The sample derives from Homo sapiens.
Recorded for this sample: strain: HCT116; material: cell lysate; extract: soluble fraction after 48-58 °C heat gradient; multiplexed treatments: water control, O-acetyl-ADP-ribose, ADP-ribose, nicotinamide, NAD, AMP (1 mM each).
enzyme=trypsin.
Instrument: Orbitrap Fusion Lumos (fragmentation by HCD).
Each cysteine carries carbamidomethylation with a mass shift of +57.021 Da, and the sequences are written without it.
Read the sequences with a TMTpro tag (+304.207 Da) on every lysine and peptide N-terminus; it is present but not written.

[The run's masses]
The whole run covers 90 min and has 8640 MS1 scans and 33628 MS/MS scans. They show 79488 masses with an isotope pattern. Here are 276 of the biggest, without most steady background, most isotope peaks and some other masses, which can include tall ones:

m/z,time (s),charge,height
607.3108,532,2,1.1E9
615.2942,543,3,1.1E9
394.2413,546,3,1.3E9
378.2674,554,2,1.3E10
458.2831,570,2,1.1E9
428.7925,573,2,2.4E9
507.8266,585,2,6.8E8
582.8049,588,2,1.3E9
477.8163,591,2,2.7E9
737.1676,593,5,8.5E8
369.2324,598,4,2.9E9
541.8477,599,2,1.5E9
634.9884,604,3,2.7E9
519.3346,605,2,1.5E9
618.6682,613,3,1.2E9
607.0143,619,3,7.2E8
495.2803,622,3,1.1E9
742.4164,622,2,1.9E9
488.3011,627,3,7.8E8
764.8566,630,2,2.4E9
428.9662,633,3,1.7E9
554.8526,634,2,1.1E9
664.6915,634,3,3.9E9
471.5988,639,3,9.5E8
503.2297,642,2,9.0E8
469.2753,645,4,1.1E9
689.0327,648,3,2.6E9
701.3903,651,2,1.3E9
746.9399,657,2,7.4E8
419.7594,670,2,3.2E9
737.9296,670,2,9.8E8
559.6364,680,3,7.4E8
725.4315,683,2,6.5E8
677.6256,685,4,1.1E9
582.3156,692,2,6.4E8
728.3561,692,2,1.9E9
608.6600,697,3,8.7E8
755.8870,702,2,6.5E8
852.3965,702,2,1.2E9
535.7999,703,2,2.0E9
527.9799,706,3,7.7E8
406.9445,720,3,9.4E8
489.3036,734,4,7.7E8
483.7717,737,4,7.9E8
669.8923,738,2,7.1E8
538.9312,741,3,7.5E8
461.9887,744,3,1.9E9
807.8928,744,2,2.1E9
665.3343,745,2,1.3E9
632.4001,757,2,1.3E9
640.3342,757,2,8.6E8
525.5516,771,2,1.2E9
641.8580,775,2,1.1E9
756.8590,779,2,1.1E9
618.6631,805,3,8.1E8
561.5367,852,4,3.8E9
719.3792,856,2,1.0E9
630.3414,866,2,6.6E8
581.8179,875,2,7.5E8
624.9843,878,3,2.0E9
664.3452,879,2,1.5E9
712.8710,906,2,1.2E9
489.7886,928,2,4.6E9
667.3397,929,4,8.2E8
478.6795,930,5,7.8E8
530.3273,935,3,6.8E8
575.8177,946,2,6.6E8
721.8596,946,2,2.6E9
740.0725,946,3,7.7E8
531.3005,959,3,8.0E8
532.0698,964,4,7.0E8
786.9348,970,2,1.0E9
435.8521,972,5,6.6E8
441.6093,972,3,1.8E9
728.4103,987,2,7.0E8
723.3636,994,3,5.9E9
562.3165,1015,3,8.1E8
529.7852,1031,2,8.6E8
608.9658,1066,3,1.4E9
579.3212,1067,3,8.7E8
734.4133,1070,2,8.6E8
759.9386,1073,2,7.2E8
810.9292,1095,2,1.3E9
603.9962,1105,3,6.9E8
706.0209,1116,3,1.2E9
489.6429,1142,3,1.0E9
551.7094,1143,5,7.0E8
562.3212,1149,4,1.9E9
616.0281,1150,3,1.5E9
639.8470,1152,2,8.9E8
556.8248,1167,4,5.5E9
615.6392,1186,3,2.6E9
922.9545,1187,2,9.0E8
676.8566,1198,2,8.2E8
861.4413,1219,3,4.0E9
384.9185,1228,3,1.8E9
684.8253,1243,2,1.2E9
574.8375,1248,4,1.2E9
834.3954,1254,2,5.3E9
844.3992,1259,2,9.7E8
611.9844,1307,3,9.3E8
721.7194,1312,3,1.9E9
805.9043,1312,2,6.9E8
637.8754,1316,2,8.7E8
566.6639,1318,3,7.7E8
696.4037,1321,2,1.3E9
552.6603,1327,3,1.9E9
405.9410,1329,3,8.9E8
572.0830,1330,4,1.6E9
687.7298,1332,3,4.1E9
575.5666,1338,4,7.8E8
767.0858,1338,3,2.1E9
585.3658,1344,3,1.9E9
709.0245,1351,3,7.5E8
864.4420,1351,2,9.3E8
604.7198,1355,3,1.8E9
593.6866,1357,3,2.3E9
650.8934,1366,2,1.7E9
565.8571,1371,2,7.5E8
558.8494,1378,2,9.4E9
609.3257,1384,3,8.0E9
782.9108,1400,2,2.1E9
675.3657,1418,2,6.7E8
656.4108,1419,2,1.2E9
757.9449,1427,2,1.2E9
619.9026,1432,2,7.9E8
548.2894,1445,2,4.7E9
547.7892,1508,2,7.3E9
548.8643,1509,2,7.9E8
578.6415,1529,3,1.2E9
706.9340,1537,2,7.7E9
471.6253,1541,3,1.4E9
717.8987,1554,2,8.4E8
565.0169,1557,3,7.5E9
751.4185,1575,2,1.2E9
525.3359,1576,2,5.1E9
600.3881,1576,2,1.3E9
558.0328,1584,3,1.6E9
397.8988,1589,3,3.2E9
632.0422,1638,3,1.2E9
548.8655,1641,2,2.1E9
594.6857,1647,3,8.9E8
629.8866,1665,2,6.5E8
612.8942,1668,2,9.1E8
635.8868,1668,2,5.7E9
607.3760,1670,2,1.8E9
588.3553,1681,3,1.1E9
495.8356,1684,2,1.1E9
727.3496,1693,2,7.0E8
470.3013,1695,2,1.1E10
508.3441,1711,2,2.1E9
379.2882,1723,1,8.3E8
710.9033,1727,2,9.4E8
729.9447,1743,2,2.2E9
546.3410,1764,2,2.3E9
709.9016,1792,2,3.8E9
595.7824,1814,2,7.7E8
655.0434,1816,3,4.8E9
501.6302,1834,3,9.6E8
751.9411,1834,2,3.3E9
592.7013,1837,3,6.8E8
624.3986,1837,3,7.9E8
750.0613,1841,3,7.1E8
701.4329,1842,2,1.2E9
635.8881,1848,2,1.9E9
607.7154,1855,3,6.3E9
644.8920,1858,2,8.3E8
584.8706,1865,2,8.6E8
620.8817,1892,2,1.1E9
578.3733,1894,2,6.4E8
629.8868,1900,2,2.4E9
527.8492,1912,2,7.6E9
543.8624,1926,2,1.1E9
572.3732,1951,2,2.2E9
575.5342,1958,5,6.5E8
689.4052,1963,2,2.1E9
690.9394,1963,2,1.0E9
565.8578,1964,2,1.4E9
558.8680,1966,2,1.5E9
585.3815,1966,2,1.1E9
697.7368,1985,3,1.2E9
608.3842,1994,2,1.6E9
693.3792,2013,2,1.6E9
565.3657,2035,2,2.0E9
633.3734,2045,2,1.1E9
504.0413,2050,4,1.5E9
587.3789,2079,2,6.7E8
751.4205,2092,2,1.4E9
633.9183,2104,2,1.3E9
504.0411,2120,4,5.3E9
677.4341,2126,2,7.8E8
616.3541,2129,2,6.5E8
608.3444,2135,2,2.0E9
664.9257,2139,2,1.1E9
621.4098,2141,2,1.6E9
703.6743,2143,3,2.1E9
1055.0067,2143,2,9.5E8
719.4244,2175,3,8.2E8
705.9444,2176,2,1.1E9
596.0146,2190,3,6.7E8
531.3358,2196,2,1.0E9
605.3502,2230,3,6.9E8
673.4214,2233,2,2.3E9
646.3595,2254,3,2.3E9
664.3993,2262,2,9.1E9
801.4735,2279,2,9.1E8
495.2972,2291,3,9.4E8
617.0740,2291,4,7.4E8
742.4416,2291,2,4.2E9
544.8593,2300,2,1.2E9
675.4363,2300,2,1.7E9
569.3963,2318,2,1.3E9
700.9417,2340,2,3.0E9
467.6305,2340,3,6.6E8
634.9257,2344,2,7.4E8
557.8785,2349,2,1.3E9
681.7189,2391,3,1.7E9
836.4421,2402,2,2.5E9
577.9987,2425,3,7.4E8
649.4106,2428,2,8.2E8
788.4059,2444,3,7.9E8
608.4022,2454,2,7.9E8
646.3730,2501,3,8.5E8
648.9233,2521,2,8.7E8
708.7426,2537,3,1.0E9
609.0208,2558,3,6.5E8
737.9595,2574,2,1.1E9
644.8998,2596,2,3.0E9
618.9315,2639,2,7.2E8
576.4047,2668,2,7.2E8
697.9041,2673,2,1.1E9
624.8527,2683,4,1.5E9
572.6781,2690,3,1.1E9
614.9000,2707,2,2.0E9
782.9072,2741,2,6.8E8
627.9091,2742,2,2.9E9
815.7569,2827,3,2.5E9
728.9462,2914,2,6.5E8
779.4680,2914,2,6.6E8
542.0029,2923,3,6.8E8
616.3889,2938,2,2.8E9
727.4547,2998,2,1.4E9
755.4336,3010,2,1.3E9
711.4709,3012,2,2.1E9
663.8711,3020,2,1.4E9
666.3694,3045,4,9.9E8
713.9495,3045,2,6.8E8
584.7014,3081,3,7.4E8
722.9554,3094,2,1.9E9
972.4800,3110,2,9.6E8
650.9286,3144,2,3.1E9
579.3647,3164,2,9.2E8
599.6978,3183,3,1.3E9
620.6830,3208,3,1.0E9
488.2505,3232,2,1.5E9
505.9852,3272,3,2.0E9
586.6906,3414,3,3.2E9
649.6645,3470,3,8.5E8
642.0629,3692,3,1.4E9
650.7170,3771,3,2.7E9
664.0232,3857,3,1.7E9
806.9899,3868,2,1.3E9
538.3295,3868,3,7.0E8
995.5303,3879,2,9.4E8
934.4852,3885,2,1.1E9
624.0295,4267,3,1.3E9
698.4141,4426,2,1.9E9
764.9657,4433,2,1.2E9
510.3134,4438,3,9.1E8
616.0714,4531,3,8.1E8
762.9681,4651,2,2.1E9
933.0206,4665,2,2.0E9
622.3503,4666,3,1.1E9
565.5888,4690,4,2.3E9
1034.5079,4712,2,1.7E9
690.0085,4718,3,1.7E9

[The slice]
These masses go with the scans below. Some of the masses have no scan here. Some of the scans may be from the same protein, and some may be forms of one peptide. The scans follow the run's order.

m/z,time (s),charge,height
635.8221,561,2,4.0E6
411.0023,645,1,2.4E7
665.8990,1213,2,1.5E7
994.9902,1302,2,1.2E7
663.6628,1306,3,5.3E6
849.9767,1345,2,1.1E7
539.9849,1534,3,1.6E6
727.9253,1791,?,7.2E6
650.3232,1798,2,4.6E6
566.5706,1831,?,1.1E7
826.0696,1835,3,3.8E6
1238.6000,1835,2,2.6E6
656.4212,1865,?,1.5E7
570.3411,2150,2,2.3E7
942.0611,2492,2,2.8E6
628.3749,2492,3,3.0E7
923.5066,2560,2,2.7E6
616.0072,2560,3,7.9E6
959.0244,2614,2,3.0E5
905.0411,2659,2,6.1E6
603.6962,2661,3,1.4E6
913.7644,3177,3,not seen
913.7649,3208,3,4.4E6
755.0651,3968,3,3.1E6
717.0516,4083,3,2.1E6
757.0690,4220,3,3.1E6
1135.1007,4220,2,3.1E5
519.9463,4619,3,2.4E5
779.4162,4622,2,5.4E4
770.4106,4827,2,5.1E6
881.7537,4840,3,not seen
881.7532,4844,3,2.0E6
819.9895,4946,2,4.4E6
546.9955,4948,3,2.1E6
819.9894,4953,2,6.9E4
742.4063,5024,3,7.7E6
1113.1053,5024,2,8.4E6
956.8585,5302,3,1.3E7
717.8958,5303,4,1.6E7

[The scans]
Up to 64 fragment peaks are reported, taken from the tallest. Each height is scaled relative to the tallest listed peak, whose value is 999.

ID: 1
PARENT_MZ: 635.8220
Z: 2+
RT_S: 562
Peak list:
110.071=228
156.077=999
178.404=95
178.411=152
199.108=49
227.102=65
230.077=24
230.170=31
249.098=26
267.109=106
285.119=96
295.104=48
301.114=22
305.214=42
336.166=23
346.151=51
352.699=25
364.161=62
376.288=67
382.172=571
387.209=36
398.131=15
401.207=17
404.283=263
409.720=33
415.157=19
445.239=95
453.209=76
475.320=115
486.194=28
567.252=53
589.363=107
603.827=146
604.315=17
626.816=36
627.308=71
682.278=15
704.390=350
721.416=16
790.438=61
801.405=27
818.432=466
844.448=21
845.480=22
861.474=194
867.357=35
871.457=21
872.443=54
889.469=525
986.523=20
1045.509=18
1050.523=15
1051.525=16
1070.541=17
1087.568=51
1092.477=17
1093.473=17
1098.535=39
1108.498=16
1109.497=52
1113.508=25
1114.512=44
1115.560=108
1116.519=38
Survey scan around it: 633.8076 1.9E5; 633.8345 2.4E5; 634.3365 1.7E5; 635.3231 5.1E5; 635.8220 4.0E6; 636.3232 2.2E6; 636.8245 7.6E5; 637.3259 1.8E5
Peaks accounted for: 156.077 (y1); 285.119 (y2); 382.172 (y3); 453.209 (y4); 567.252 (y5); 682.278 (y6); 867.357 (y8); 404.283 (b1); 475.320 (b2); 589.363 (b3); 704.390 (b4); 818.432 (b5); 889.469 (b6); 986.523 (b7); 1115.560 (b8); 267.109 (y2-H2O); 364.161 (y3-H2O); 801.405 (b5-NH3); 871.457 (b6-H2O); 872.443 (b6-NH3); 1098.535 (b8-NH3); 376.288 (a1); 790.438 (a5); 861.474 (a6); 1087.568 (a8); 626.816 (precursor-H2O(2+)); 627.308 (precursor-NH3(2+)); 199.108 (internal PE-CO); 227.102 (internal PE); 230.077 (internal ND); 301.114 (internal AND); 415.157 (internal ANDN); 110.071 (Imm-H); 305.214 (whole tag)
Matches:
1. VANDNAPEH | firm
From: Ragulator complex protein LAMTOR3 (LAMTOR3, Q9UHA4)

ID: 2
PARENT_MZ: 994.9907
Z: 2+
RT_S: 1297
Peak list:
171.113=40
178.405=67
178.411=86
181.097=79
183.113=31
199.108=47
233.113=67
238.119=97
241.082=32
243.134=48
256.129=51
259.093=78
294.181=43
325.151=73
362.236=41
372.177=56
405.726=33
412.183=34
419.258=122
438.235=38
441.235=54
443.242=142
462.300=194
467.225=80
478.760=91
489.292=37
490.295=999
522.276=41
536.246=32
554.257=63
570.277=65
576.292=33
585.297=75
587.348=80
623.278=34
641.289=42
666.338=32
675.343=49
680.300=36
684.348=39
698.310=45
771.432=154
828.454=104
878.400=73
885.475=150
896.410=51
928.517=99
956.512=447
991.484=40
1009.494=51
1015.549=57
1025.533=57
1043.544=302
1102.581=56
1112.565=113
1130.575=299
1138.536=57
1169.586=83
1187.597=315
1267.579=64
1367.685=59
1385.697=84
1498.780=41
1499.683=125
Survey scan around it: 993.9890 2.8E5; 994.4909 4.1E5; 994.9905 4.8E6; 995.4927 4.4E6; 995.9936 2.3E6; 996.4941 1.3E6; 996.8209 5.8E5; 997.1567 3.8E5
Peaks accounted for: 233.113 (y2); 1499.683 (y16); 362.236 (b1); 419.258 (b2); 490.295 (b3); 587.348 (b4); 771.432 (b6); 828.454 (b7); 885.475 (b8); 956.512 (b9); 1043.544 (b10); 1130.575 (b11); 1187.597 (b12); 1385.697 (b14); 1498.780 (b15); 1025.533 (b10-H2O); 1112.565 (b11-H2O); 1169.586 (b12-H2O); 1367.685 (b14-H2O); 462.300 (a3); 928.517 (a9); 1015.549 (a10); 1102.581 (a11); 171.113 (internal PT-CO); 181.097 (internal PT-H2O); 199.108 (internal PT); 238.119 (internal GPT-H2O); 241.082 (internal EE-H2O); 243.134 (internal IE); 256.129 (internal GPT); 259.093 (internal EE); 372.177 (internal IEE); 441.235 (internal PTIE); 467.225 (internal PPSGGA); 570.277 (internal PTIEE)
Matches:
1. GGAPPSGGASSGPTIEEVD | firm
From: Heat shock cognate 71 kDa protein (HSPA8, P11142)

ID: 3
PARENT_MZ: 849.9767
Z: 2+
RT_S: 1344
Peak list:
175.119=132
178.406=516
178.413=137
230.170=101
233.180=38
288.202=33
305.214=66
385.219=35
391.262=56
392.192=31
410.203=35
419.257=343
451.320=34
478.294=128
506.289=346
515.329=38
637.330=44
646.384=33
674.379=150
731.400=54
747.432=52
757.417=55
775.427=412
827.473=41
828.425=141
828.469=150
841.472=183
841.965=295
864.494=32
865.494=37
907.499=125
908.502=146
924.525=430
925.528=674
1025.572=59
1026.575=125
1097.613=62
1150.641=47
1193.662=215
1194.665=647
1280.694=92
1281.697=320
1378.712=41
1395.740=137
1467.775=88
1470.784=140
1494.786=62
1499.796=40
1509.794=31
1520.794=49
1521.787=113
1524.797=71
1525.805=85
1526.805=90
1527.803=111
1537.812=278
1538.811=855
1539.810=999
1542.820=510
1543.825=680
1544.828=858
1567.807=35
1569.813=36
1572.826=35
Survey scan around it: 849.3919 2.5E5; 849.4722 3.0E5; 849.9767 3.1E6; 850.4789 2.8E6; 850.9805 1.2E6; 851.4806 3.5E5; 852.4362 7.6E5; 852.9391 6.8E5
Peaks accounted for: 175.119 (y1); 288.202 (y2); 515.329 (y4); 827.473 (y7); 924.525 (y8); 1025.572 (y9); 1193.662 (y11); 1280.694 (y12); 419.257 (b1); 506.289 (b2); 674.379 (b4); 775.427 (b5); 385.219 (y3-NH3); 907.499 (y8-NH3); 757.417 (b5-H2O); 391.262 (a1); 478.294 (a2); 646.384 (a4); 747.432 (a5); 410.203 (internal TPPN); 637.330 (internal PPNTLN); 305.214 (whole tag)
Matches:
1. NSPATPPNTLNLR | firm
From: Amyloid beta precursor protein binding family B member 2 (APBB2, Q92870)

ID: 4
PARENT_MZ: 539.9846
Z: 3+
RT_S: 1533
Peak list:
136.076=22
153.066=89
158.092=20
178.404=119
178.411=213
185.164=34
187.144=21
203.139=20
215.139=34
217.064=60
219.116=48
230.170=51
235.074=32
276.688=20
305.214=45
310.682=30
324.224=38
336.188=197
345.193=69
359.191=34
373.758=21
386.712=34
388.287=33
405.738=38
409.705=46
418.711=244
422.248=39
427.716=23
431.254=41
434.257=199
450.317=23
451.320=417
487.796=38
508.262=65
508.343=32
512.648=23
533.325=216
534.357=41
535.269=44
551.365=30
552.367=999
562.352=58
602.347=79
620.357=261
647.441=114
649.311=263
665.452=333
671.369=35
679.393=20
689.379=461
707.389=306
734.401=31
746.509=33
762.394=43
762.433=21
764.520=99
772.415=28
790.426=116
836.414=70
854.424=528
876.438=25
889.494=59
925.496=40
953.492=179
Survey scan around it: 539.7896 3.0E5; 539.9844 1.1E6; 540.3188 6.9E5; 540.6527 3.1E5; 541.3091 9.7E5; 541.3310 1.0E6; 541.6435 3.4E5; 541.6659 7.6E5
Peaks accounted for: 451.320 (y1); 552.367 (y2); 276.688 (y2(2+)); 665.452 (y3); 764.520 (y4); 434.257 (b1); 533.325 (b2); 620.357 (b3); 707.389 (b4); 854.424 (b5); 953.492 (b6); 534.357 (y2-H2O); 647.441 (y3-H2O); 324.224 (y3-H2O(2+)); 746.509 (y4-H2O); 373.758 (y4-H2O(2+)); 602.347 (b3-H2O); 689.379 (b4-H2O); 790.426 (b5-CH4SO); 836.414 (b5-H2O); 889.494 (b6-CH4SO); 679.393 (a4); 925.496 (a6); 187.144 (internal LT-CO); 215.139 (internal LT); 217.064 (internal SM[+15.9949]-H2O); 235.074 (internal SM[+15.9949]); 305.214 (whole tag)
Matches:
1. EVSSM[+15.9949]VLTK | firm
From: Heat shock cognate 71 kDa protein (HSPA8, P11142)

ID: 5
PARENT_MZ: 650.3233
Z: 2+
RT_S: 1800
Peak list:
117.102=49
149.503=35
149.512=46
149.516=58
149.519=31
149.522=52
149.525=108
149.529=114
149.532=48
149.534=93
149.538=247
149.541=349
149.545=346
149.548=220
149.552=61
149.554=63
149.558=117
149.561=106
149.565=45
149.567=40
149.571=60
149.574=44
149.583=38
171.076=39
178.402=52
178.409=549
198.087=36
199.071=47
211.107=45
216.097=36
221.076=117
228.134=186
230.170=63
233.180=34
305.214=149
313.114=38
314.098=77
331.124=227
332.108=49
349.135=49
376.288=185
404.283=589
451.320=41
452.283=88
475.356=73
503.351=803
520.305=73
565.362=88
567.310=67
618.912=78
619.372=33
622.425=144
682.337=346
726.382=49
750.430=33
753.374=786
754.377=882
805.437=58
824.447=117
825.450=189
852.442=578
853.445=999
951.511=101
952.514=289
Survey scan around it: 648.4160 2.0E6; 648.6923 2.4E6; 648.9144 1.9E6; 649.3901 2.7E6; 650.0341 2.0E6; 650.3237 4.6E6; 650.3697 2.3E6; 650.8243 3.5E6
Peaks accounted for: 221.076 (y2); 349.135 (y3); 452.283 (b1); 567.310 (b2); 682.337 (b3); 753.374 (b4); 852.442 (b5); 951.511 (b6); 331.124 (y3-H2O); 332.108 (y3-NH3); 824.447 (a5); 305.214 (whole tag)
Matches:
1. FDDAVVQSD | firm
From: Heat shock cognate 71 kDa protein (HSPA8, P11142)

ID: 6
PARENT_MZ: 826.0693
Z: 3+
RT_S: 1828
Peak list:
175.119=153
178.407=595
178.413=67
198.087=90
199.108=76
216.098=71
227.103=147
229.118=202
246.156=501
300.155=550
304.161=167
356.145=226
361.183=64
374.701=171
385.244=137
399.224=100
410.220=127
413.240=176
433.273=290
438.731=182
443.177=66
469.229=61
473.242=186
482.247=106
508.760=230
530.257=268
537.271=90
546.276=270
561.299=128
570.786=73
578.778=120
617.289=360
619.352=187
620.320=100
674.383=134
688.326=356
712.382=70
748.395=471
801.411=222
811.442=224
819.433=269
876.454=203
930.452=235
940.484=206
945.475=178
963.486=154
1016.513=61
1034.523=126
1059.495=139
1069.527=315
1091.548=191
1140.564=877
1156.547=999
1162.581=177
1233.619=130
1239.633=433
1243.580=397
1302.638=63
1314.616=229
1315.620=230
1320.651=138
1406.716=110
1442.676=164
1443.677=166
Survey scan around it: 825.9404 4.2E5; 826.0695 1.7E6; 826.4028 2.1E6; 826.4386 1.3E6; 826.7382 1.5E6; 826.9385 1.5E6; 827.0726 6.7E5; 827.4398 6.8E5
Peaks accounted for: 175.119 (y1); 304.161 (y2); 530.257 (y4); 617.289 (y5); 688.326 (y6); 801.411 (y7); 930.452 (y8); 1059.495 (y9); 1156.547 (y10); 578.778 (y10(2+)); 1243.580 (y11); 1314.616 (y12); 1442.676 (y14); 433.273 (b1); 619.352 (b2); 748.395 (b3); 819.433 (b4); 876.454 (b5); 963.486 (b6); 1034.523 (b7); 1091.548 (b8); 1162.581 (b9); 1233.619 (b10); 1320.651 (b11); 945.475 (b6-H2O); 1016.513 (b7-H2O); 1302.638 (b11-H2O); 198.087 (internal AGS-H2O); 199.108 (internal PE-CO); 216.098 (internal AGS); 227.103 (internal PE); 356.145 (internal PEE); 443.177 (internal SPEE); 469.229 (internal PEEL); 1315.620 (y12 isotope); 1443.677 (y14 isotope)
Matches:
1. QWEAGSAGAASPEELASPEER | firm
From: Kelch repeat and BTB domain-containing protein 11 (KBTBD11, O94819)

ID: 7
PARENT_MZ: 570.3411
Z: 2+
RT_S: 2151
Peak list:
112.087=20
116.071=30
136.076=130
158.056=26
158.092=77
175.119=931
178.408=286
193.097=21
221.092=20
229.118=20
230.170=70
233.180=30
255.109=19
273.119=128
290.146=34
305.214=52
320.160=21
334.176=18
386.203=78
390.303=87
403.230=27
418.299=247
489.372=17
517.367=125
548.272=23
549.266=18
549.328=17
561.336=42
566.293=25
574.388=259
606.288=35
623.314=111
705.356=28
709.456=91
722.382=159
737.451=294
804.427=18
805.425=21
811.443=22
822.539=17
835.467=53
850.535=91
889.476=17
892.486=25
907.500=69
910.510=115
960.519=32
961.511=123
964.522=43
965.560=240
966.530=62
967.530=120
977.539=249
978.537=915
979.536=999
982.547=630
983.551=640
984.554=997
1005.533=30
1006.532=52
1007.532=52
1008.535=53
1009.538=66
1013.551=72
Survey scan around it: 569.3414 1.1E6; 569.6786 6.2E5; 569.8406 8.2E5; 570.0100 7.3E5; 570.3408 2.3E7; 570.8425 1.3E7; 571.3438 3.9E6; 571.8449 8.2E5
Peaks accounted for: 175.119 (y1); 290.146 (y2); 403.230 (y3); 566.293 (y4); 623.314 (y5); 722.382 (y6); 418.299 (b1); 517.367 (b2); 574.388 (b3); 737.451 (b4); 850.535 (b5); 965.560 (b6); 158.092 (y1-NH3); 273.119 (y2-NH3); 386.203 (y3-NH3); 549.266 (y4-NH3); 606.288 (y5-NH3); 705.356 (y6-NH3); 390.303 (a1); 489.372 (a2); 709.456 (a4); 822.539 (a5); 561.336 (precursor-H2O(2+)); 320.160 (internal VGY); 334.176 (internal GYL); 112.087 (Imm-R-NH3); 136.076 (Imm-Y); 305.214 (whole tag)
Matches:
1. LVGYLDR | firm
From: Prosaposin (PSAP, P07602)

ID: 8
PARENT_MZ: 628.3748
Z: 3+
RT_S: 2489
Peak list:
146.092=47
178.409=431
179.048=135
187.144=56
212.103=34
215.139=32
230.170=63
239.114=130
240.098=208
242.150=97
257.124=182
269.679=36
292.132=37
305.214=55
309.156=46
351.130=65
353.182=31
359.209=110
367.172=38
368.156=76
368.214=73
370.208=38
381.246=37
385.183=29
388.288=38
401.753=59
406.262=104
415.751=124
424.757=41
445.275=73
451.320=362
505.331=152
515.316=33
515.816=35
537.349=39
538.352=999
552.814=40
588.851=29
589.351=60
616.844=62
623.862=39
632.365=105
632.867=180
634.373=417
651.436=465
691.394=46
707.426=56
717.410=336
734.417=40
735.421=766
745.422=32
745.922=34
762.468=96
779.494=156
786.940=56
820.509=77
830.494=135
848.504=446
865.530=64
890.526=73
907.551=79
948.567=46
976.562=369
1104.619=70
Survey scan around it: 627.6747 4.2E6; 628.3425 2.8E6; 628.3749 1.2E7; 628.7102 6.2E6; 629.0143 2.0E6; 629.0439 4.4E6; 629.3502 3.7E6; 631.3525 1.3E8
Peaks accounted for: 451.320 (y1); 538.352 (y2); 269.679 (y2(2+)); 651.436 (y3); 779.494 (y4); 907.551 (y5); 406.262 (b1); 505.331 (b2); 634.373 (b3); 735.421 (b4); 848.504 (b5); 976.562 (b6); 1104.619 (b7); 762.468 (y4-NH3); 381.246 (y4-H2O(2+)); 890.526 (y5-NH3); 445.275 (y5-H2O(2+)); 717.410 (b4-H2O); 830.494 (b5-H2O); 707.426 (a4); 820.509 (a5); 948.567 (a6); 187.144 (internal TL-CO); 215.139 (internal TL); 242.150 (internal LQ); 257.124 (internal QQ); 370.208 (internal LQQ); 385.183 (internal QQQ); 305.214 (whole tag)
Matches:
1. TVETLQQQLSK | firm
From: GRIP and coiled-coil domain-containing protein 2 (GCC2, Q8IWJ2)

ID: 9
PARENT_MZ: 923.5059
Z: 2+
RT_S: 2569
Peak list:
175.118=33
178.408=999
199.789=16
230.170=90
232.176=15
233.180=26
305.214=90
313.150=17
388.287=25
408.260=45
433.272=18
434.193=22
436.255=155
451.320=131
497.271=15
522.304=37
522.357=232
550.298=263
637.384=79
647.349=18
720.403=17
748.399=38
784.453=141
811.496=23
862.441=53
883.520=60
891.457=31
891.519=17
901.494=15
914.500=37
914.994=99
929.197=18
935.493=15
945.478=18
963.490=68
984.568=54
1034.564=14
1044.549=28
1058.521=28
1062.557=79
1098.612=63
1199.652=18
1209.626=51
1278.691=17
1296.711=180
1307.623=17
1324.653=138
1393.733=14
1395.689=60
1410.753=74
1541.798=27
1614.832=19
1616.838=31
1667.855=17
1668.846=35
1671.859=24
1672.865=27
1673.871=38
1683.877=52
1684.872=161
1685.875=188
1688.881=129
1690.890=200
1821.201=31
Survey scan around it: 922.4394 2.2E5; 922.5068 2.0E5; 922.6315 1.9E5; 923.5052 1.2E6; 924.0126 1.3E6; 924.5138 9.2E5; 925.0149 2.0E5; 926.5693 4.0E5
Peaks accounted for: 451.320 (y1); 522.357 (y2); 637.384 (y3); 784.453 (y4); 883.520 (y5); 984.568 (y6); 1098.612 (y7); 1199.652 (y8); 1296.711 (y9); 1410.753 (y10); 436.255 (b1); 550.298 (b2); 647.349 (b3); 748.399 (b4); 862.441 (b5); 963.490 (b6); 1062.557 (b7); 1209.626 (b8); 1324.653 (b9); 1395.689 (b10); 1278.691 (y9-H2O); 1393.733 (y10-NH3); 945.478 (b6-H2O); 1044.549 (b7-H2O); 1307.623 (b9-NH3); 408.260 (a1); 522.304 (a2); 720.403 (a4); 935.493 (a6); 1034.564 (a7); 914.500 (precursor-H2O(2+)); 914.994 (precursor-NH3(2+)); 313.150 (internal NPT); 305.214 (whole tag)
Matches:
1. MNPTNTVFDAK | firm
From: Heat shock cognate 71 kDa protein (HSPA8, P11142)

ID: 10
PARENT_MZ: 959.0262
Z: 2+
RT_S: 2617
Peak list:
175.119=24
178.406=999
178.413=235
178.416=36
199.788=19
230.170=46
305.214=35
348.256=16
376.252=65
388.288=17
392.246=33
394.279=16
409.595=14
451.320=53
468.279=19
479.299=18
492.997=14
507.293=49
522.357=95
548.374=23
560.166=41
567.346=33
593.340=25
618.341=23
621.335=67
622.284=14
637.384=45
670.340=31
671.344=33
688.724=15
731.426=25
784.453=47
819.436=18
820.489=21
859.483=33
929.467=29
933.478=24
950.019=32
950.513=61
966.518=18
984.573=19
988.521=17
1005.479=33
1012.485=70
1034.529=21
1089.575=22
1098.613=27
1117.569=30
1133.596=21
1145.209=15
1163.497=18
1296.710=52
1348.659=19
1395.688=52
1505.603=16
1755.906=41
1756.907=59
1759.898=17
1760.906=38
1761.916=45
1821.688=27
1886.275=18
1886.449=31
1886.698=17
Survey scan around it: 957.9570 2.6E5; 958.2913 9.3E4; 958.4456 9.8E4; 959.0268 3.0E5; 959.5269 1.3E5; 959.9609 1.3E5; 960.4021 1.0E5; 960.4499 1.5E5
Compared with scan 9, this peptide measures about 71.04 Da heavier. Shared peaks include scan 9's y1, y2, y3, y4, y6, y7 and y9. Moved by the same mass: that scan's b1 to 507.293 (b2 here), b2 to 621.335 (b3 here), b4 to 819.436 (b5 here), b5 to 933.478 (b6 here), b6 to 1034.529 (b7 here).
Peaks accounted for: 451.320 (y1); 522.357 (y2); 637.384 (y3); 784.453 (y4); 984.573 (y6); 1098.613 (y7); 1296.710 (y9); 376.252 (b1); 507.293 (b2); 621.335 (b3); 819.436 (b5); 933.478 (b6); 1034.529 (b7); 1133.596 (b8); 1395.688 (b10); 348.256 (a1); 479.299 (a2); 593.340 (a3); 950.019 (precursor-H2O(2+)); 950.513 (precursor-NH3(2+)); 305.214 (whole tag)
Matches:
1. AMNPTNTVFDAK | firm
From: Heat shock cognate 71 kDa protein (HSPA8, P11142)

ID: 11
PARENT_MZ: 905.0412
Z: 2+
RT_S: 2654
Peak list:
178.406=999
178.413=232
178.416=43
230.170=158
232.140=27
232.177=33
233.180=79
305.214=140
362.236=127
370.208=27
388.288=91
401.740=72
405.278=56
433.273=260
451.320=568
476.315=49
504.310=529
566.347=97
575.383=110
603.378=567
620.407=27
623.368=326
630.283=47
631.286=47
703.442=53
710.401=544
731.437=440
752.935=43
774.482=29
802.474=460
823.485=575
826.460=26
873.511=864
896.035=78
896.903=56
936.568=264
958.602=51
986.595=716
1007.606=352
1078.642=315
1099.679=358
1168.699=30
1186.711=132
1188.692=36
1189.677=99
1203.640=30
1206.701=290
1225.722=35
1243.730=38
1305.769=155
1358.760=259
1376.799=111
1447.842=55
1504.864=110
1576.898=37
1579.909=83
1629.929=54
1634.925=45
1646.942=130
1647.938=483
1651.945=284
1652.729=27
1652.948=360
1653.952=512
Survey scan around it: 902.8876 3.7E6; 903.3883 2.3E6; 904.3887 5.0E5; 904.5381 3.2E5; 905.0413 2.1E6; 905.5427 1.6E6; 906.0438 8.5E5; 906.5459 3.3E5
Peaks accounted for: 451.320 (y1); 566.347 (y2); 623.368 (y3); 710.401 (y4); 823.485 (y5); 936.568 (y6); 1007.606 (y7); 1078.642 (y8); 1206.701 (y9); 1305.769 (y10); 1376.799 (y11); 1447.842 (y12); 362.236 (b1); 433.273 (b2); 504.310 (b3); 603.378 (b4); 731.437 (b5); 802.474 (b6); 873.511 (b7); 986.595 (b8); 1099.679 (b9); 1186.711 (b10); 1243.730 (b11); 1358.760 (b12); 1188.692 (y9-H2O); 1189.677 (y9-NH3); 1168.699 (b10-H2O); 1225.722 (b11-H2O); 405.278 (a2); 476.315 (a3); 575.383 (a4); 703.442 (a5); 774.482 (a6); 958.602 (a8); 896.035 (precursor-H2O(2+)); 370.208 (internal AAVQ); 305.214 (whole tag)
Matches:
1. GAAVQAAILSGDK | firm
From: Heat shock cognate 71 kDa protein (HSPA8, P11142)

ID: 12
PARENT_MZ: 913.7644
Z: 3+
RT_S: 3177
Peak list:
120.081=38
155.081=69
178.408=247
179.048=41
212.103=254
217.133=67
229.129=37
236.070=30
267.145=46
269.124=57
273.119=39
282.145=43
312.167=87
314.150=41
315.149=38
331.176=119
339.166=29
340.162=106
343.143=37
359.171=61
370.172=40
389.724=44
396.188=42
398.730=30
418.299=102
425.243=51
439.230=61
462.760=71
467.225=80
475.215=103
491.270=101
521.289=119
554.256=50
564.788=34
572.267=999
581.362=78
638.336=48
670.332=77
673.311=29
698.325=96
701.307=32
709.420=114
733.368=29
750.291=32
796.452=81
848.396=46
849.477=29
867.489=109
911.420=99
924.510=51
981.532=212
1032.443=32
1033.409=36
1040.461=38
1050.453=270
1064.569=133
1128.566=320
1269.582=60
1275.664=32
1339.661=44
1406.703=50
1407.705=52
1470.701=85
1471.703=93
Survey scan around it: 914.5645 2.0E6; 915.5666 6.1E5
Peaks accounted for: 475.215 (y6); 572.267 (y7); 911.420 (y12); 1269.582 (y16); 418.299 (b1); 581.362 (b2); 709.420 (b3); 796.452 (b4); 867.489 (b5); 924.510 (b6); 981.532 (b7); 1128.566 (b8); 1339.661 (b11); 1470.701 (b12); 273.119 (y4-H2O); 554.256 (y7-H2O); 849.477 (b5-H2O); 1064.569 (b8-CH4SO); 1275.664 (b11-CH4SO); 1406.703 (b12-CH4SO); 155.081 (internal PG); 212.103 (internal PGG); 269.124 (internal PGGG); 282.145 (internal PPS); 339.166 (internal PPSG); 340.162 (internal PGGGA); 343.143 (internal PGGM); 359.171 (internal PGGF); 370.172 (internal PSGGA); 396.188 (internal PPSGG); 467.225 (internal PPSGGA); 120.081 (Imm-F); 1407.705 (b12-CH4SO isotope); 1471.703 (b12 isotope)
Matches:
1. LYQSAGGM[+15.9949]PGGMPGGFPGGGAPPSGGAS | good
From: Heat shock cognate 71 kDa protein (HSPA8, P11142)

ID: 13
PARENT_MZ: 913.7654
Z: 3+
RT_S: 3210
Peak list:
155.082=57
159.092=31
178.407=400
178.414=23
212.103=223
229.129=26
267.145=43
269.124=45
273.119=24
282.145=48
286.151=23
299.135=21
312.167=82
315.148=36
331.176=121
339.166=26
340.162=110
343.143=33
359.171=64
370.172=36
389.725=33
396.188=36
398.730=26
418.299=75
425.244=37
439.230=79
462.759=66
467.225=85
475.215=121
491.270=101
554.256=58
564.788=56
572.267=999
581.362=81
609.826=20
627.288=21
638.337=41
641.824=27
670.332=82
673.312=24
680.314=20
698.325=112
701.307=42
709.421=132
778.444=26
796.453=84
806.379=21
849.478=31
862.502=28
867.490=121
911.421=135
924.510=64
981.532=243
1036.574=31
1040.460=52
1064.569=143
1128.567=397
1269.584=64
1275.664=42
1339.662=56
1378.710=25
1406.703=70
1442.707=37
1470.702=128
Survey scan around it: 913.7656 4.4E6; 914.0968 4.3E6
Same precursor as scan 12. The peaks in common include scan 12's b7, b8, b11, b12, y6, y7, y12 and y16.
Peaks accounted for: 475.215 (y6); 572.267 (y7); 911.421 (y12); 1269.584 (y16); 418.299 (b1); 581.362 (b2); 709.421 (b3); 796.453 (b4); 867.490 (b5); 924.510 (b6); 981.532 (b7); 1128.567 (b8); 1339.662 (b11); 1470.702 (b12); 273.119 (y4-H2O); 554.256 (y7-H2O); 778.444 (b4-H2O); 849.478 (b5-H2O); 1064.569 (b8-CH4SO); 1275.664 (b11-CH4SO); 1406.703 (b12-CH4SO); 1442.707 (a12); 155.082 (internal PG); 212.103 (internal PGG); 269.124 (internal PGGG); 282.145 (internal PPS); 299.135 (internal PSGG); 339.166 (internal PPSG); 340.162 (internal PGGGA); 343.143 (internal PGGM); 359.171 (internal PGGF); 370.172 (internal PSGGA); 396.188 (internal PPSGG); 467.225 (internal PPSGGA)
Matches:
1. LYQSAGGM[+15.9949]PGGMPGGFPGGGAPPSGGAS | good
From: Heat shock cognate 71 kDa protein (HSPA8, P11142)

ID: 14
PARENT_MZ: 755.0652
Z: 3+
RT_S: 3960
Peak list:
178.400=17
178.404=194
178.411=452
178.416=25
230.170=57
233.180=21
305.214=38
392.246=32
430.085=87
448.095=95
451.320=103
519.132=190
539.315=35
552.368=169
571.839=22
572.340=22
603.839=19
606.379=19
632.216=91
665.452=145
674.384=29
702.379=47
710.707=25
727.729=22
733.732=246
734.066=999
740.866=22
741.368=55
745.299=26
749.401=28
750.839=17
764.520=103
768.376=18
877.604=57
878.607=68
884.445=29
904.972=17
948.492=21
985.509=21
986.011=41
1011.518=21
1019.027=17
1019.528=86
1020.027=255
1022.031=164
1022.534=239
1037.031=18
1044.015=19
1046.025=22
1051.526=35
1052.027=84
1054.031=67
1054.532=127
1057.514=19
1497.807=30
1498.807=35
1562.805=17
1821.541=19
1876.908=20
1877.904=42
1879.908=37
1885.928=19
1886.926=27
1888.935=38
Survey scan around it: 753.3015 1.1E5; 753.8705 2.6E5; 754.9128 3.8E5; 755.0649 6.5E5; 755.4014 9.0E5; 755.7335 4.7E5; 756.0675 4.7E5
Peaks accounted for: -
Matches: no peptide assigned

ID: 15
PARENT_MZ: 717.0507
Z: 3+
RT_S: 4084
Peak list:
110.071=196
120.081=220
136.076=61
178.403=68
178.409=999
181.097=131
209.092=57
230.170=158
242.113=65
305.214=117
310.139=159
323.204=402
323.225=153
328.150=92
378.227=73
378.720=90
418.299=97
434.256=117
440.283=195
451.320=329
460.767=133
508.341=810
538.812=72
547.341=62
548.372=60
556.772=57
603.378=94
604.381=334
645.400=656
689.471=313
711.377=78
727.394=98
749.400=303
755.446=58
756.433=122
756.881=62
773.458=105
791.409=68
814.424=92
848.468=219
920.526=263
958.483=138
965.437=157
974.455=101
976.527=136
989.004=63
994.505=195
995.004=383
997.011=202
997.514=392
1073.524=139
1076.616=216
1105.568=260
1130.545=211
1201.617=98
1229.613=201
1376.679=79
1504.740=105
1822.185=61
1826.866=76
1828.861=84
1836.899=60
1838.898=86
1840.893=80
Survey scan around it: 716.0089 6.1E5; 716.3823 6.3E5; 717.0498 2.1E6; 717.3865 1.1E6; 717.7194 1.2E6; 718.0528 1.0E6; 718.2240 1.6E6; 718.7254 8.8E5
Peaks accounted for: 451.320 (y1); 508.341 (y2); 645.400 (y3); 323.204 (y3(2+)); 773.458 (y4); 920.526 (y5); 460.767 (y5(2+)); 1076.616 (y7); 538.812 (y7(2+)); 727.394 (b4); 814.424 (b5); 974.455 (b6); 1073.524 (b7); 1130.545 (b8); 1229.613 (b9); 1376.679 (b10); 1504.740 (b11); 755.446 (y4-H2O); 756.433 (y4-NH3); 378.720 (y4-NH3(2+)); 1201.617 (a9); 711.377 (precursor-NH3(3+)); 110.071 (Imm-H); 120.081 (Imm-F); 136.076 (Imm-Y); 305.214 (whole tag)
Matches:
1. GTTYSCVGVFQHGK | firm
From: Heat shock cognate 71 kDa protein (HSPA8, P11142) (or a close relative)

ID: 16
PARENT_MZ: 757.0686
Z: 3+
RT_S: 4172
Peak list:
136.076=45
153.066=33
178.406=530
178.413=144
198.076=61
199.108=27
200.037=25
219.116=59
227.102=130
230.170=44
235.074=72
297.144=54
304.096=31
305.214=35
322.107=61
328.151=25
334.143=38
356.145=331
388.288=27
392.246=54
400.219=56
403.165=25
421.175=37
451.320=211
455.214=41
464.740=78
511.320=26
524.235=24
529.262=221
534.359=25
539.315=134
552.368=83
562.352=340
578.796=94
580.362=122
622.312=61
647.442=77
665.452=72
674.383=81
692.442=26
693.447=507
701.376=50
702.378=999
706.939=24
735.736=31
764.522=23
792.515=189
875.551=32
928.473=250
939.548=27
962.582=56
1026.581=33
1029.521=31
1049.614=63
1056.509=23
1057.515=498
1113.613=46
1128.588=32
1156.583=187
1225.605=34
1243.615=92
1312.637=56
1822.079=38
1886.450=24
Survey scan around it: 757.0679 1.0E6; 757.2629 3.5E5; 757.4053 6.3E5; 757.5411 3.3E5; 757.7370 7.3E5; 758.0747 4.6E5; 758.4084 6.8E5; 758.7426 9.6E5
Peaks accounted for: 451.320 (y1); 580.362 (y2); 693.447 (y3); 792.515 (y4); 939.548 (y5); 1026.581 (y6); 1113.613 (y7); 392.246 (b1); 539.315 (b2); 702.378 (b3); 928.473 (b5); 1057.515 (b6); 1156.583 (b7); 1243.615 (b8); 562.352 (y2-H2O); 875.551 (y5-CH4SO); 962.582 (y6-CH4SO); 1049.614 (y7-CH4SO); 1225.605 (b8-H2O); 1312.637 (b9-H2O); 511.320 (a2); 674.383 (a3); 1029.521 (a6); 1128.588 (a7); 735.736 (precursor-CH4SO(3+)); 199.108 (internal PE-CO); 227.102 (internal PE); 235.074 (internal SM[+15.9949]); 304.096 (internal SSM[+15.9949]-H2O); 322.107 (internal SSM[+15.9949]); 334.143 (internal SM[+15.9949]V); 356.145 (internal PEE); 421.175 (internal VSSM[+15.9949]); 455.214 (internal PEEV); 136.076 (Imm-Y); 305.214 (whole tag)
Matches:
1. SFYPEEVSSM[+15.9949]VLT[+27.9949]K | good
From: Heat shock cognate 71 kDa protein (HSPA8, P11142)

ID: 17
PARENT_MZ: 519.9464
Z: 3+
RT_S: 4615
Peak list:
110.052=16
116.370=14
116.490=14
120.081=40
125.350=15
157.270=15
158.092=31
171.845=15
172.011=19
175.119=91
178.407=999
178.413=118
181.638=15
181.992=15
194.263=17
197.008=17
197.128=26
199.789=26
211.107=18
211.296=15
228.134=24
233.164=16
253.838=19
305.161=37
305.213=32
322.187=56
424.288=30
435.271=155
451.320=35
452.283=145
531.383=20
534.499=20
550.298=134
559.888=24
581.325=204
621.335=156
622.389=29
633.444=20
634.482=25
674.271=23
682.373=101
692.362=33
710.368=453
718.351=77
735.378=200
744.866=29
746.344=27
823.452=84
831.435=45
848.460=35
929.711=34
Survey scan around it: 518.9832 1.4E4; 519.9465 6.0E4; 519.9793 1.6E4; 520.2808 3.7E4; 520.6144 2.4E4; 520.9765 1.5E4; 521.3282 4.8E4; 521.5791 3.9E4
Peaks accounted for: 175.119 (y1); 322.187 (y2); 435.271 (y3); 550.298 (y4); 621.335 (y5); 735.378 (y6); 848.460 (y7); 452.283 (b1); 581.325 (b2); 710.368 (b3); 823.452 (b4); 158.092 (y1-NH3); 305.161 (y2-NH3); 718.351 (y6-NH3); 831.435 (y7-NH3); 692.362 (b3-H2O); 424.288 (a1); 682.373 (a3); 228.134 (internal LN); 120.081 (Imm-F); 305.213 (whole tag)
Matches:
1. FEELNADLFR | firm
From: Heat shock cognate 71 kDa protein (HSPA8, P11142) (or a close relative)

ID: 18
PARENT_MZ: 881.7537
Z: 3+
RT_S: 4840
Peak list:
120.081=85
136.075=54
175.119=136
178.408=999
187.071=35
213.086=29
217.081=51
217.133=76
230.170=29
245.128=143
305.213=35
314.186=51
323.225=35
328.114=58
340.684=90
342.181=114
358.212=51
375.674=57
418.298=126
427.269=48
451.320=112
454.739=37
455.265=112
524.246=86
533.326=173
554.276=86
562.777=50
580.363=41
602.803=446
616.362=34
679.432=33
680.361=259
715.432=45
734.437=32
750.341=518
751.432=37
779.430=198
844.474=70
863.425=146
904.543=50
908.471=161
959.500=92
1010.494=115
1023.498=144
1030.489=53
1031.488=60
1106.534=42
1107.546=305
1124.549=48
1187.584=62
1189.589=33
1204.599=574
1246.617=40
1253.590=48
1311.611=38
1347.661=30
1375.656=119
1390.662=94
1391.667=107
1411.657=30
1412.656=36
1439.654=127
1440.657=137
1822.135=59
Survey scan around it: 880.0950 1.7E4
Peaks accounted for: 175.119 (y1); 524.246 (y4); 750.341 (y6); 375.674 (y6(2+)); 863.425 (y7); 1010.494 (y8); 1107.546 (y9); 554.276 (y9(2+)); 1204.599 (y10); 602.803 (y10(2+)); 1390.662 (y12); 418.298 (b1); 533.326 (b2); 680.361 (b3); 779.430 (b4); 908.471 (b5); 1023.498 (b6); 1124.549 (b7); 1253.590 (b8); 1439.654 (b10); 616.362 (b3-CH4SO); 715.432 (b4-CH4SO); 844.474 (b5-CH4SO); 959.500 (b6-CH4SO); 1106.534 (b7-H2O); 1189.589 (b8-CH4SO); 1246.617 (b9-CH4SO); 1375.656 (b10-CH4SO); 751.432 (a4); 1411.657 (a10); 187.071 (internal EG); 217.081 (internal DT); 217.133 (internal PF-CO); 245.128 (internal PF); 342.181 (internal PPF); 358.212 (internal PFL); 455.265 (internal PPFL); 120.081 (Imm-F); 305.213 (whole tag); 1391.667 (y12 isotope); 1412.656 (a10 isotope); 1440.657 (b10 isotope)
Matches:
1. LDM[+15.9949]VEDTEGEPPFLPESFDR | firm
From: tRNA (cytosine(72)-C(5))-methyltransferase NSUN6 (NSUN6, Q8TEA1)

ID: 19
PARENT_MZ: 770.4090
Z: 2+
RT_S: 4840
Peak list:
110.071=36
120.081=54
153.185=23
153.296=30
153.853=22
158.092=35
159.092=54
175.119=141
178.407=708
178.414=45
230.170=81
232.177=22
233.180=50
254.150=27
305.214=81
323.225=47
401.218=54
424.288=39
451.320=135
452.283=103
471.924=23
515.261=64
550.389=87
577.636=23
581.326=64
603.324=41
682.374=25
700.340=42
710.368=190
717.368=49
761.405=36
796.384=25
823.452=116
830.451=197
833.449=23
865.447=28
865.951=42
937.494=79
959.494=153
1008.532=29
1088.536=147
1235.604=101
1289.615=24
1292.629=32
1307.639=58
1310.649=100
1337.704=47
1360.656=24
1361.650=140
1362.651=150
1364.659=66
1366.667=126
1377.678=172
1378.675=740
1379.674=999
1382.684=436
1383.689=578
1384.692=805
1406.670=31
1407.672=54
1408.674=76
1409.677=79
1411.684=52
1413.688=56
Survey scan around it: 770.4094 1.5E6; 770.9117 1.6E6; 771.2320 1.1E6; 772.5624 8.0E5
Against scan 17, the neutral mass is about 18.01 Da lighter. The peaks in common include scan 17's b1, b2, b3, b4 and y1. Shifted by that mass: that scan's y5 to 603.324, y6 to 717.368, y7 to 830.451.
Peaks accounted for: 175.119 (y1); 603.324 (y5); 717.368 (y6); 830.451 (y7); 959.494 (y8); 1088.536 (y9); 452.283 (b1); 581.326 (b2); 710.368 (b3); 823.452 (b4); 937.494 (b5); 1008.532 (b6); 158.092 (y1-NH3); 515.261 (y4-NH3); 700.340 (y6-NH3); 424.288 (a1); 682.374 (a3); 761.405 (precursor-H2O(2+)); 120.081 (Imm-F); 305.214 (whole tag)
Matches:
1. FEELNAD[-18.0106]LFR | good
From: Heat shock cognate 71 kDa protein (HSPA8, P11142) (or a close relative)

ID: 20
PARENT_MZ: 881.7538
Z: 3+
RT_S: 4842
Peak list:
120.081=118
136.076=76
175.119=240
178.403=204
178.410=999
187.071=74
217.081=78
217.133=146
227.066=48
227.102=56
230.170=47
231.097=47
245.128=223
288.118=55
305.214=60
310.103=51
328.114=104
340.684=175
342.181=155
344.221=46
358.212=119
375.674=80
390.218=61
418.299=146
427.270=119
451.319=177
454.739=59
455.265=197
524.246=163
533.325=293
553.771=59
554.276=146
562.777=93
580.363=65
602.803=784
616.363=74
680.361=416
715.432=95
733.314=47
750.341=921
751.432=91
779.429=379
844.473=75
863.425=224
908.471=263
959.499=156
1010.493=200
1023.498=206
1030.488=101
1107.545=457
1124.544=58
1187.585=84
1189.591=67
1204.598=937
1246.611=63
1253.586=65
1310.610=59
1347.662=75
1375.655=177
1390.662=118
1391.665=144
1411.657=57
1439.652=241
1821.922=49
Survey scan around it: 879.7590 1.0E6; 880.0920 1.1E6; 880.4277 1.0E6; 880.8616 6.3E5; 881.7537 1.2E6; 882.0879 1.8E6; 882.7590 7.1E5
The same precursor as scan 18 and at about the same time. The peaks in common include scan 18's y6(2+), y7, y8, y9, y9(2+), y10, y10(2+) and y12.
Peaks accounted for: 175.119 (y1); 524.246 (y4); 750.341 (y6); 375.674 (y6(2+)); 863.425 (y7); 1010.493 (y8); 1107.545 (y9); 554.276 (y9(2+)); 1204.598 (y10); 602.803 (y10(2+)); 1390.662 (y12); 418.299 (b1); 533.325 (b2); 680.361 (b3); 779.429 (b4); 908.471 (b5); 1023.498 (b6); 1124.544 (b7); 1253.586 (b8); 1310.610 (b9); 1439.652 (b10); 733.314 (y6-NH3); 616.363 (b3-CH4SO); 715.432 (b4-CH4SO); 844.473 (b5-CH4SO); 959.499 (b6-CH4SO); 1189.591 (b8-CH4SO); 1246.611 (b9-CH4SO); 1375.655 (b10-CH4SO); 751.432 (a4); 1411.657 (a10); 187.071 (internal EG); 217.081 (internal DT); 217.133 (internal PF-CO); 227.102 (internal EP); 231.097 (internal TE); 245.128 (internal PF); 288.118 (internal TEG); 342.181 (internal PPF); 358.212 (internal PFL); 455.265 (internal PPFL); 120.081 (Imm-F); 305.214 (whole tag); 1391.665 (y12 isotope)
Matches:
1. LDM[+15.9949]VEDTEGEPPFLPESFDR | firm
From: tRNA (cytosine(72)-C(5))-methyltransferase NSUN6 (NSUN6, Q8TEA1)

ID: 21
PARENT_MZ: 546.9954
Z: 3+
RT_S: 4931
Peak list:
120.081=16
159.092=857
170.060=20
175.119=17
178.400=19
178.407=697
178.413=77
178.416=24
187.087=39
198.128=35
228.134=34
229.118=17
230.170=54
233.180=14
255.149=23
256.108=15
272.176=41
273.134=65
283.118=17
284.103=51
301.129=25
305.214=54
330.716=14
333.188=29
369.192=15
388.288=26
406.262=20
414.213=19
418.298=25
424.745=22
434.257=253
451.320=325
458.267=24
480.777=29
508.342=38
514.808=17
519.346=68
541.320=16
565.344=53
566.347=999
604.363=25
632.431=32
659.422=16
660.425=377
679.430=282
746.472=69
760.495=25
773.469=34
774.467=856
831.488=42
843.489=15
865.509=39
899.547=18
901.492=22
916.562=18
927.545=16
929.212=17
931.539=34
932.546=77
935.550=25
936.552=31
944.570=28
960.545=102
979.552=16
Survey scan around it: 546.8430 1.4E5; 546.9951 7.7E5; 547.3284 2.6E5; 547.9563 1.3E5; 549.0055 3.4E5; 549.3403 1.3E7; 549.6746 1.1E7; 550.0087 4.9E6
Peaks accounted for: 451.320 (y1); 566.347 (y2); 679.430 (y3); 865.509 (y4); 979.552 (y5); 434.257 (b1); 660.425 (b3); 774.467 (b4); 960.545 (b5); 424.745 (y4-NH3(2+)); 406.262 (a1); 519.346 (a2); 632.431 (a3); 746.472 (a4); 932.546 (a5); 541.320 (precursor-NH3(3+)); 228.134 (internal IN); 229.118 (internal LD); 273.134 (internal NW-CO); 301.129 (internal NW); 414.213 (internal INW); 159.092 (Imm-W); 305.214 (whole tag)
Matches:
1. EIINWLDK | firm
From: Heat shock cognate 71 kDa protein (HSPA8, P11142)

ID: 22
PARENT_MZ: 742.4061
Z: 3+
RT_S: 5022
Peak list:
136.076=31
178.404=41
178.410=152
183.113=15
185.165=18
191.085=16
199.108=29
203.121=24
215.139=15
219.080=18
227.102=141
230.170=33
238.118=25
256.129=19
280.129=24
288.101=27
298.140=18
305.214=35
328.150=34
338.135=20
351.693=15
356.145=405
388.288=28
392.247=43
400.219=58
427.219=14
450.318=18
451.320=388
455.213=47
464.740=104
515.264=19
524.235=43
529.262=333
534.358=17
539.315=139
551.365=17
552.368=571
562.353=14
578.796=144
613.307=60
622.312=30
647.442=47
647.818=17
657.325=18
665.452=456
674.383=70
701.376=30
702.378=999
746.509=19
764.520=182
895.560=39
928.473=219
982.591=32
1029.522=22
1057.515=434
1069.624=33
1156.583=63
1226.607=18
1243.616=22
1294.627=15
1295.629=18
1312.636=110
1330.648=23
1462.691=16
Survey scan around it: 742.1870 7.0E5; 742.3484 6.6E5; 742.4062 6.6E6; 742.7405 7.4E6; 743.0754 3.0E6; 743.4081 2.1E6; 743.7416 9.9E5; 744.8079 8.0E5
Relative to scan 16, the neutral mass is about 43.99 Da lighter. Shared peaks include scan 16's b1, b2, b3, b5, b6, b7, b8 and y1. Shifted by that mass: scan 16's y5 to 895.560, y6 to 982.591, y7 to 1069.624.
Peaks accounted for: 451.320 (y1); 552.368 (y2); 665.452 (y3); 764.520 (y4); 895.560 (y5); 982.591 (y6); 1069.624 (y7); 392.247 (b1); 539.315 (b2); 702.378 (b3); 928.473 (b5); 1057.515 (b6); 1156.583 (b7); 1243.616 (b8); 1330.648 (b9); 534.358 (y2-H2O); 647.442 (y3-H2O); 746.509 (y4-H2O); 1312.636 (b9-H2O); 674.383 (a3); 1029.522 (a6); 191.085 (internal SM-CO); 199.108 (internal PE-CO); 215.139 (internal LT); 219.080 (internal SM); 227.102 (internal PE); 338.135 (internal PEE-H2O); 356.145 (internal PEE); 455.213 (internal PEEV); 136.076 (Imm-Y); 305.214 (whole tag)
Matches:
1. SFYPEEVSSMVLTK | firm
From: Heat shock cognate 71 kDa protein (HSPA8, P11142)

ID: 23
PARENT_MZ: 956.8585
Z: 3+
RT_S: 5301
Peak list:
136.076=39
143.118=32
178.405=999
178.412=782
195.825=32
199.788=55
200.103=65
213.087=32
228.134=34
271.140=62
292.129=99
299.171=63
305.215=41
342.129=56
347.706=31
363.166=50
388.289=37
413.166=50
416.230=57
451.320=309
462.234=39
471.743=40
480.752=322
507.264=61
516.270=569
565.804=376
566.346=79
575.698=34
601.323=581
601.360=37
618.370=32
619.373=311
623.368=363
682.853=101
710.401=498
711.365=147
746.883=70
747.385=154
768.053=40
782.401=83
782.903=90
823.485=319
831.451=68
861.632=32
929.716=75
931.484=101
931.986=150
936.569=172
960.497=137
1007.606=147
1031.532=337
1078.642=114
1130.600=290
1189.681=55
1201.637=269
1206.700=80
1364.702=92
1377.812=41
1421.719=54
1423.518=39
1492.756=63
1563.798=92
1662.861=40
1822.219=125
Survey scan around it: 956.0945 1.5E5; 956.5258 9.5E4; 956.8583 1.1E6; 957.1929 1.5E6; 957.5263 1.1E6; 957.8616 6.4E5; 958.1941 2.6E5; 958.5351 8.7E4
Against scan 11, the neutral mass is about 1059.49 Da heavier. Recurring here: scan 11's y2, y3, y4, y5, y6, y7, y8 and y9. Moved by the same mass: that scan's b1 to 1421.719 (b11 here), b2 to 1492.756 (b12 here), b3 to 1563.798 (b13 here), b4 to 1662.861 (b14 here).
Peaks accounted for: 451.320 (y1); 566.346 (y2); 623.368 (y3); 710.401 (y4); 823.485 (y5); 936.569 (y6); 1007.606 (y7); 1078.642 (y8); 1206.700 (y9); 619.373 (b3); 831.451 (b5); 960.497 (b6); 1031.532 (b7); 1130.600 (b8); 1201.637 (b9); 1364.702 (b10); 1421.719 (b11); 1492.756 (b12); 1563.798 (b13); 1662.861 (b14); 1189.681 (y9-NH3); 601.360 (b3-H2O); 200.103 (internal QA); 213.087 (internal PD); 228.134 (internal IN); 271.140 (internal QAA); 292.129 (internal AYG); 299.171 (internal AVQ); 342.129 (internal PDE); 363.166 (internal AYGA); 413.166 (internal PDEA); 136.076 (Imm-Y); 305.215 (whole tag)
Matches:
1. SINPDEAVAYGAAVQAAILSGDK | firm
From: Heat shock cognate 71 kDa protein (HSPA8, P11142)

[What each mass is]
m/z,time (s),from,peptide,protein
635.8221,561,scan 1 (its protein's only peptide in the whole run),VANDNAPEH,LAMTOR3 (rests on one peptide)
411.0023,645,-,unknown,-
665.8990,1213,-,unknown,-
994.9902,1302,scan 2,GGAPPSGGASSGPTIEEVD,HSPA8
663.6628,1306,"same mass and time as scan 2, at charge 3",GGAPPSGGASSGPTIEEVD,HSPA8
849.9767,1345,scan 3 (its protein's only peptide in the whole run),NSPATPPNTLNLR,APBB2 (rests on one peptide)
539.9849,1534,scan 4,EVSSM[+15.9949]VLTK,HSPA8
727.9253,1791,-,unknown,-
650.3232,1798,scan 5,FDDAVVQSD,HSPA8
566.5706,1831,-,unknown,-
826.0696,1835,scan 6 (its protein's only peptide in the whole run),QWEAGSAGAASPEELASPEER,KBTBD11 (rests on one peptide)
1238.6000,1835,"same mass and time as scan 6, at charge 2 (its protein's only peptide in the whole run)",QWEAGSAGAASPEELASPEER,KBTBD11 (rests on one peptide)
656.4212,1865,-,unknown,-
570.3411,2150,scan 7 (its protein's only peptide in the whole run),LVGYLDR,PSAP (rests on one peptide)
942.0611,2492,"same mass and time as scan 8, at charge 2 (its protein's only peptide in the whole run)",TVETLQQQLSK,GCC2 (rests on one peptide)
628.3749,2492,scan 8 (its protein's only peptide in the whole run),TVETLQQQLSK,GCC2 (rests on one peptide)
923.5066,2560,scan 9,MNPTNTVFDAK,HSPA8
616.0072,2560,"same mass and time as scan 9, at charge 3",MNPTNTVFDAK,HSPA8
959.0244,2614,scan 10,AMNPTNTVFDAK,HSPA8
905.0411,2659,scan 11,GAAVQAAILSGDK,HSPA8
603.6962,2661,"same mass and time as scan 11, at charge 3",GAAVQAAILSGDK,HSPA8
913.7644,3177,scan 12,LYQSAGGM[+15.9949]PGGMPGGFPGGGAPPSGGAS,HSPA8
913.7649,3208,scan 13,LYQSAGGM[+15.9949]PGGMPGGFPGGGAPPSGGAS,HSPA8
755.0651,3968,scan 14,unknown,-
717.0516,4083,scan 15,GTTYSCVGVFQHGK,HSPA8 (or a close relative)
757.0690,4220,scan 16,SFYPEEVSSM[+15.9949]VLT[+27.9949]K,HSPA8
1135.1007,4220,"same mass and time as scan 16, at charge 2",SFYPEEVSSM[+15.9949]VLT[+27.9949]K,HSPA8
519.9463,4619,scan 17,FEELNADLFR,HSPA8 (or a close relative)
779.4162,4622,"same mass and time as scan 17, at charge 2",FEELNADLFR,HSPA8 (or a close relative)
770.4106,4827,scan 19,FEELNAD[-18.0106]LFR,HSPA8 (or a close relative)
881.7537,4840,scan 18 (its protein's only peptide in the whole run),LDM[+15.9949]VEDTEGEPPFLPESFDR,NSUN6 (rests on one peptide)
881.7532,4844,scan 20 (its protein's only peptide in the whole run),LDM[+15.9949]VEDTEGEPPFLPESFDR,NSUN6 (rests on one peptide)
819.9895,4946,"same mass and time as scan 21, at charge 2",EIINWLDK,HSPA8
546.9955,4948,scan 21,EIINWLDK,HSPA8
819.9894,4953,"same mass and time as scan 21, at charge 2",EIINWLDK,HSPA8
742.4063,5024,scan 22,SFYPEEVSSMVLTK,HSPA8
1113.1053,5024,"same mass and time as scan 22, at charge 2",SFYPEEVSSMVLTK,HSPA8
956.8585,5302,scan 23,SINPDEAVAYGAAVQAAILSGDK,HSPA8
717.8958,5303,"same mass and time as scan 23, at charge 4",SINPDEAVAYGAAVQAAILSGDK,HSPA8

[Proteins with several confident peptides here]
- Scans 2, 4, 5, 9, 10, 11, 12, 13, 15, 16, 17, 19, 21, 22 and 23: 12 peptides of Heat shock cognate 71 kDa protein (HSPA8, P11142). These scans cover residues 12-25, 60-71, 78-86, 113-126, 302-311, 362-384, 576-583 and 610-646 of its 646 residues. 2 of the peptides could also come from a close relative.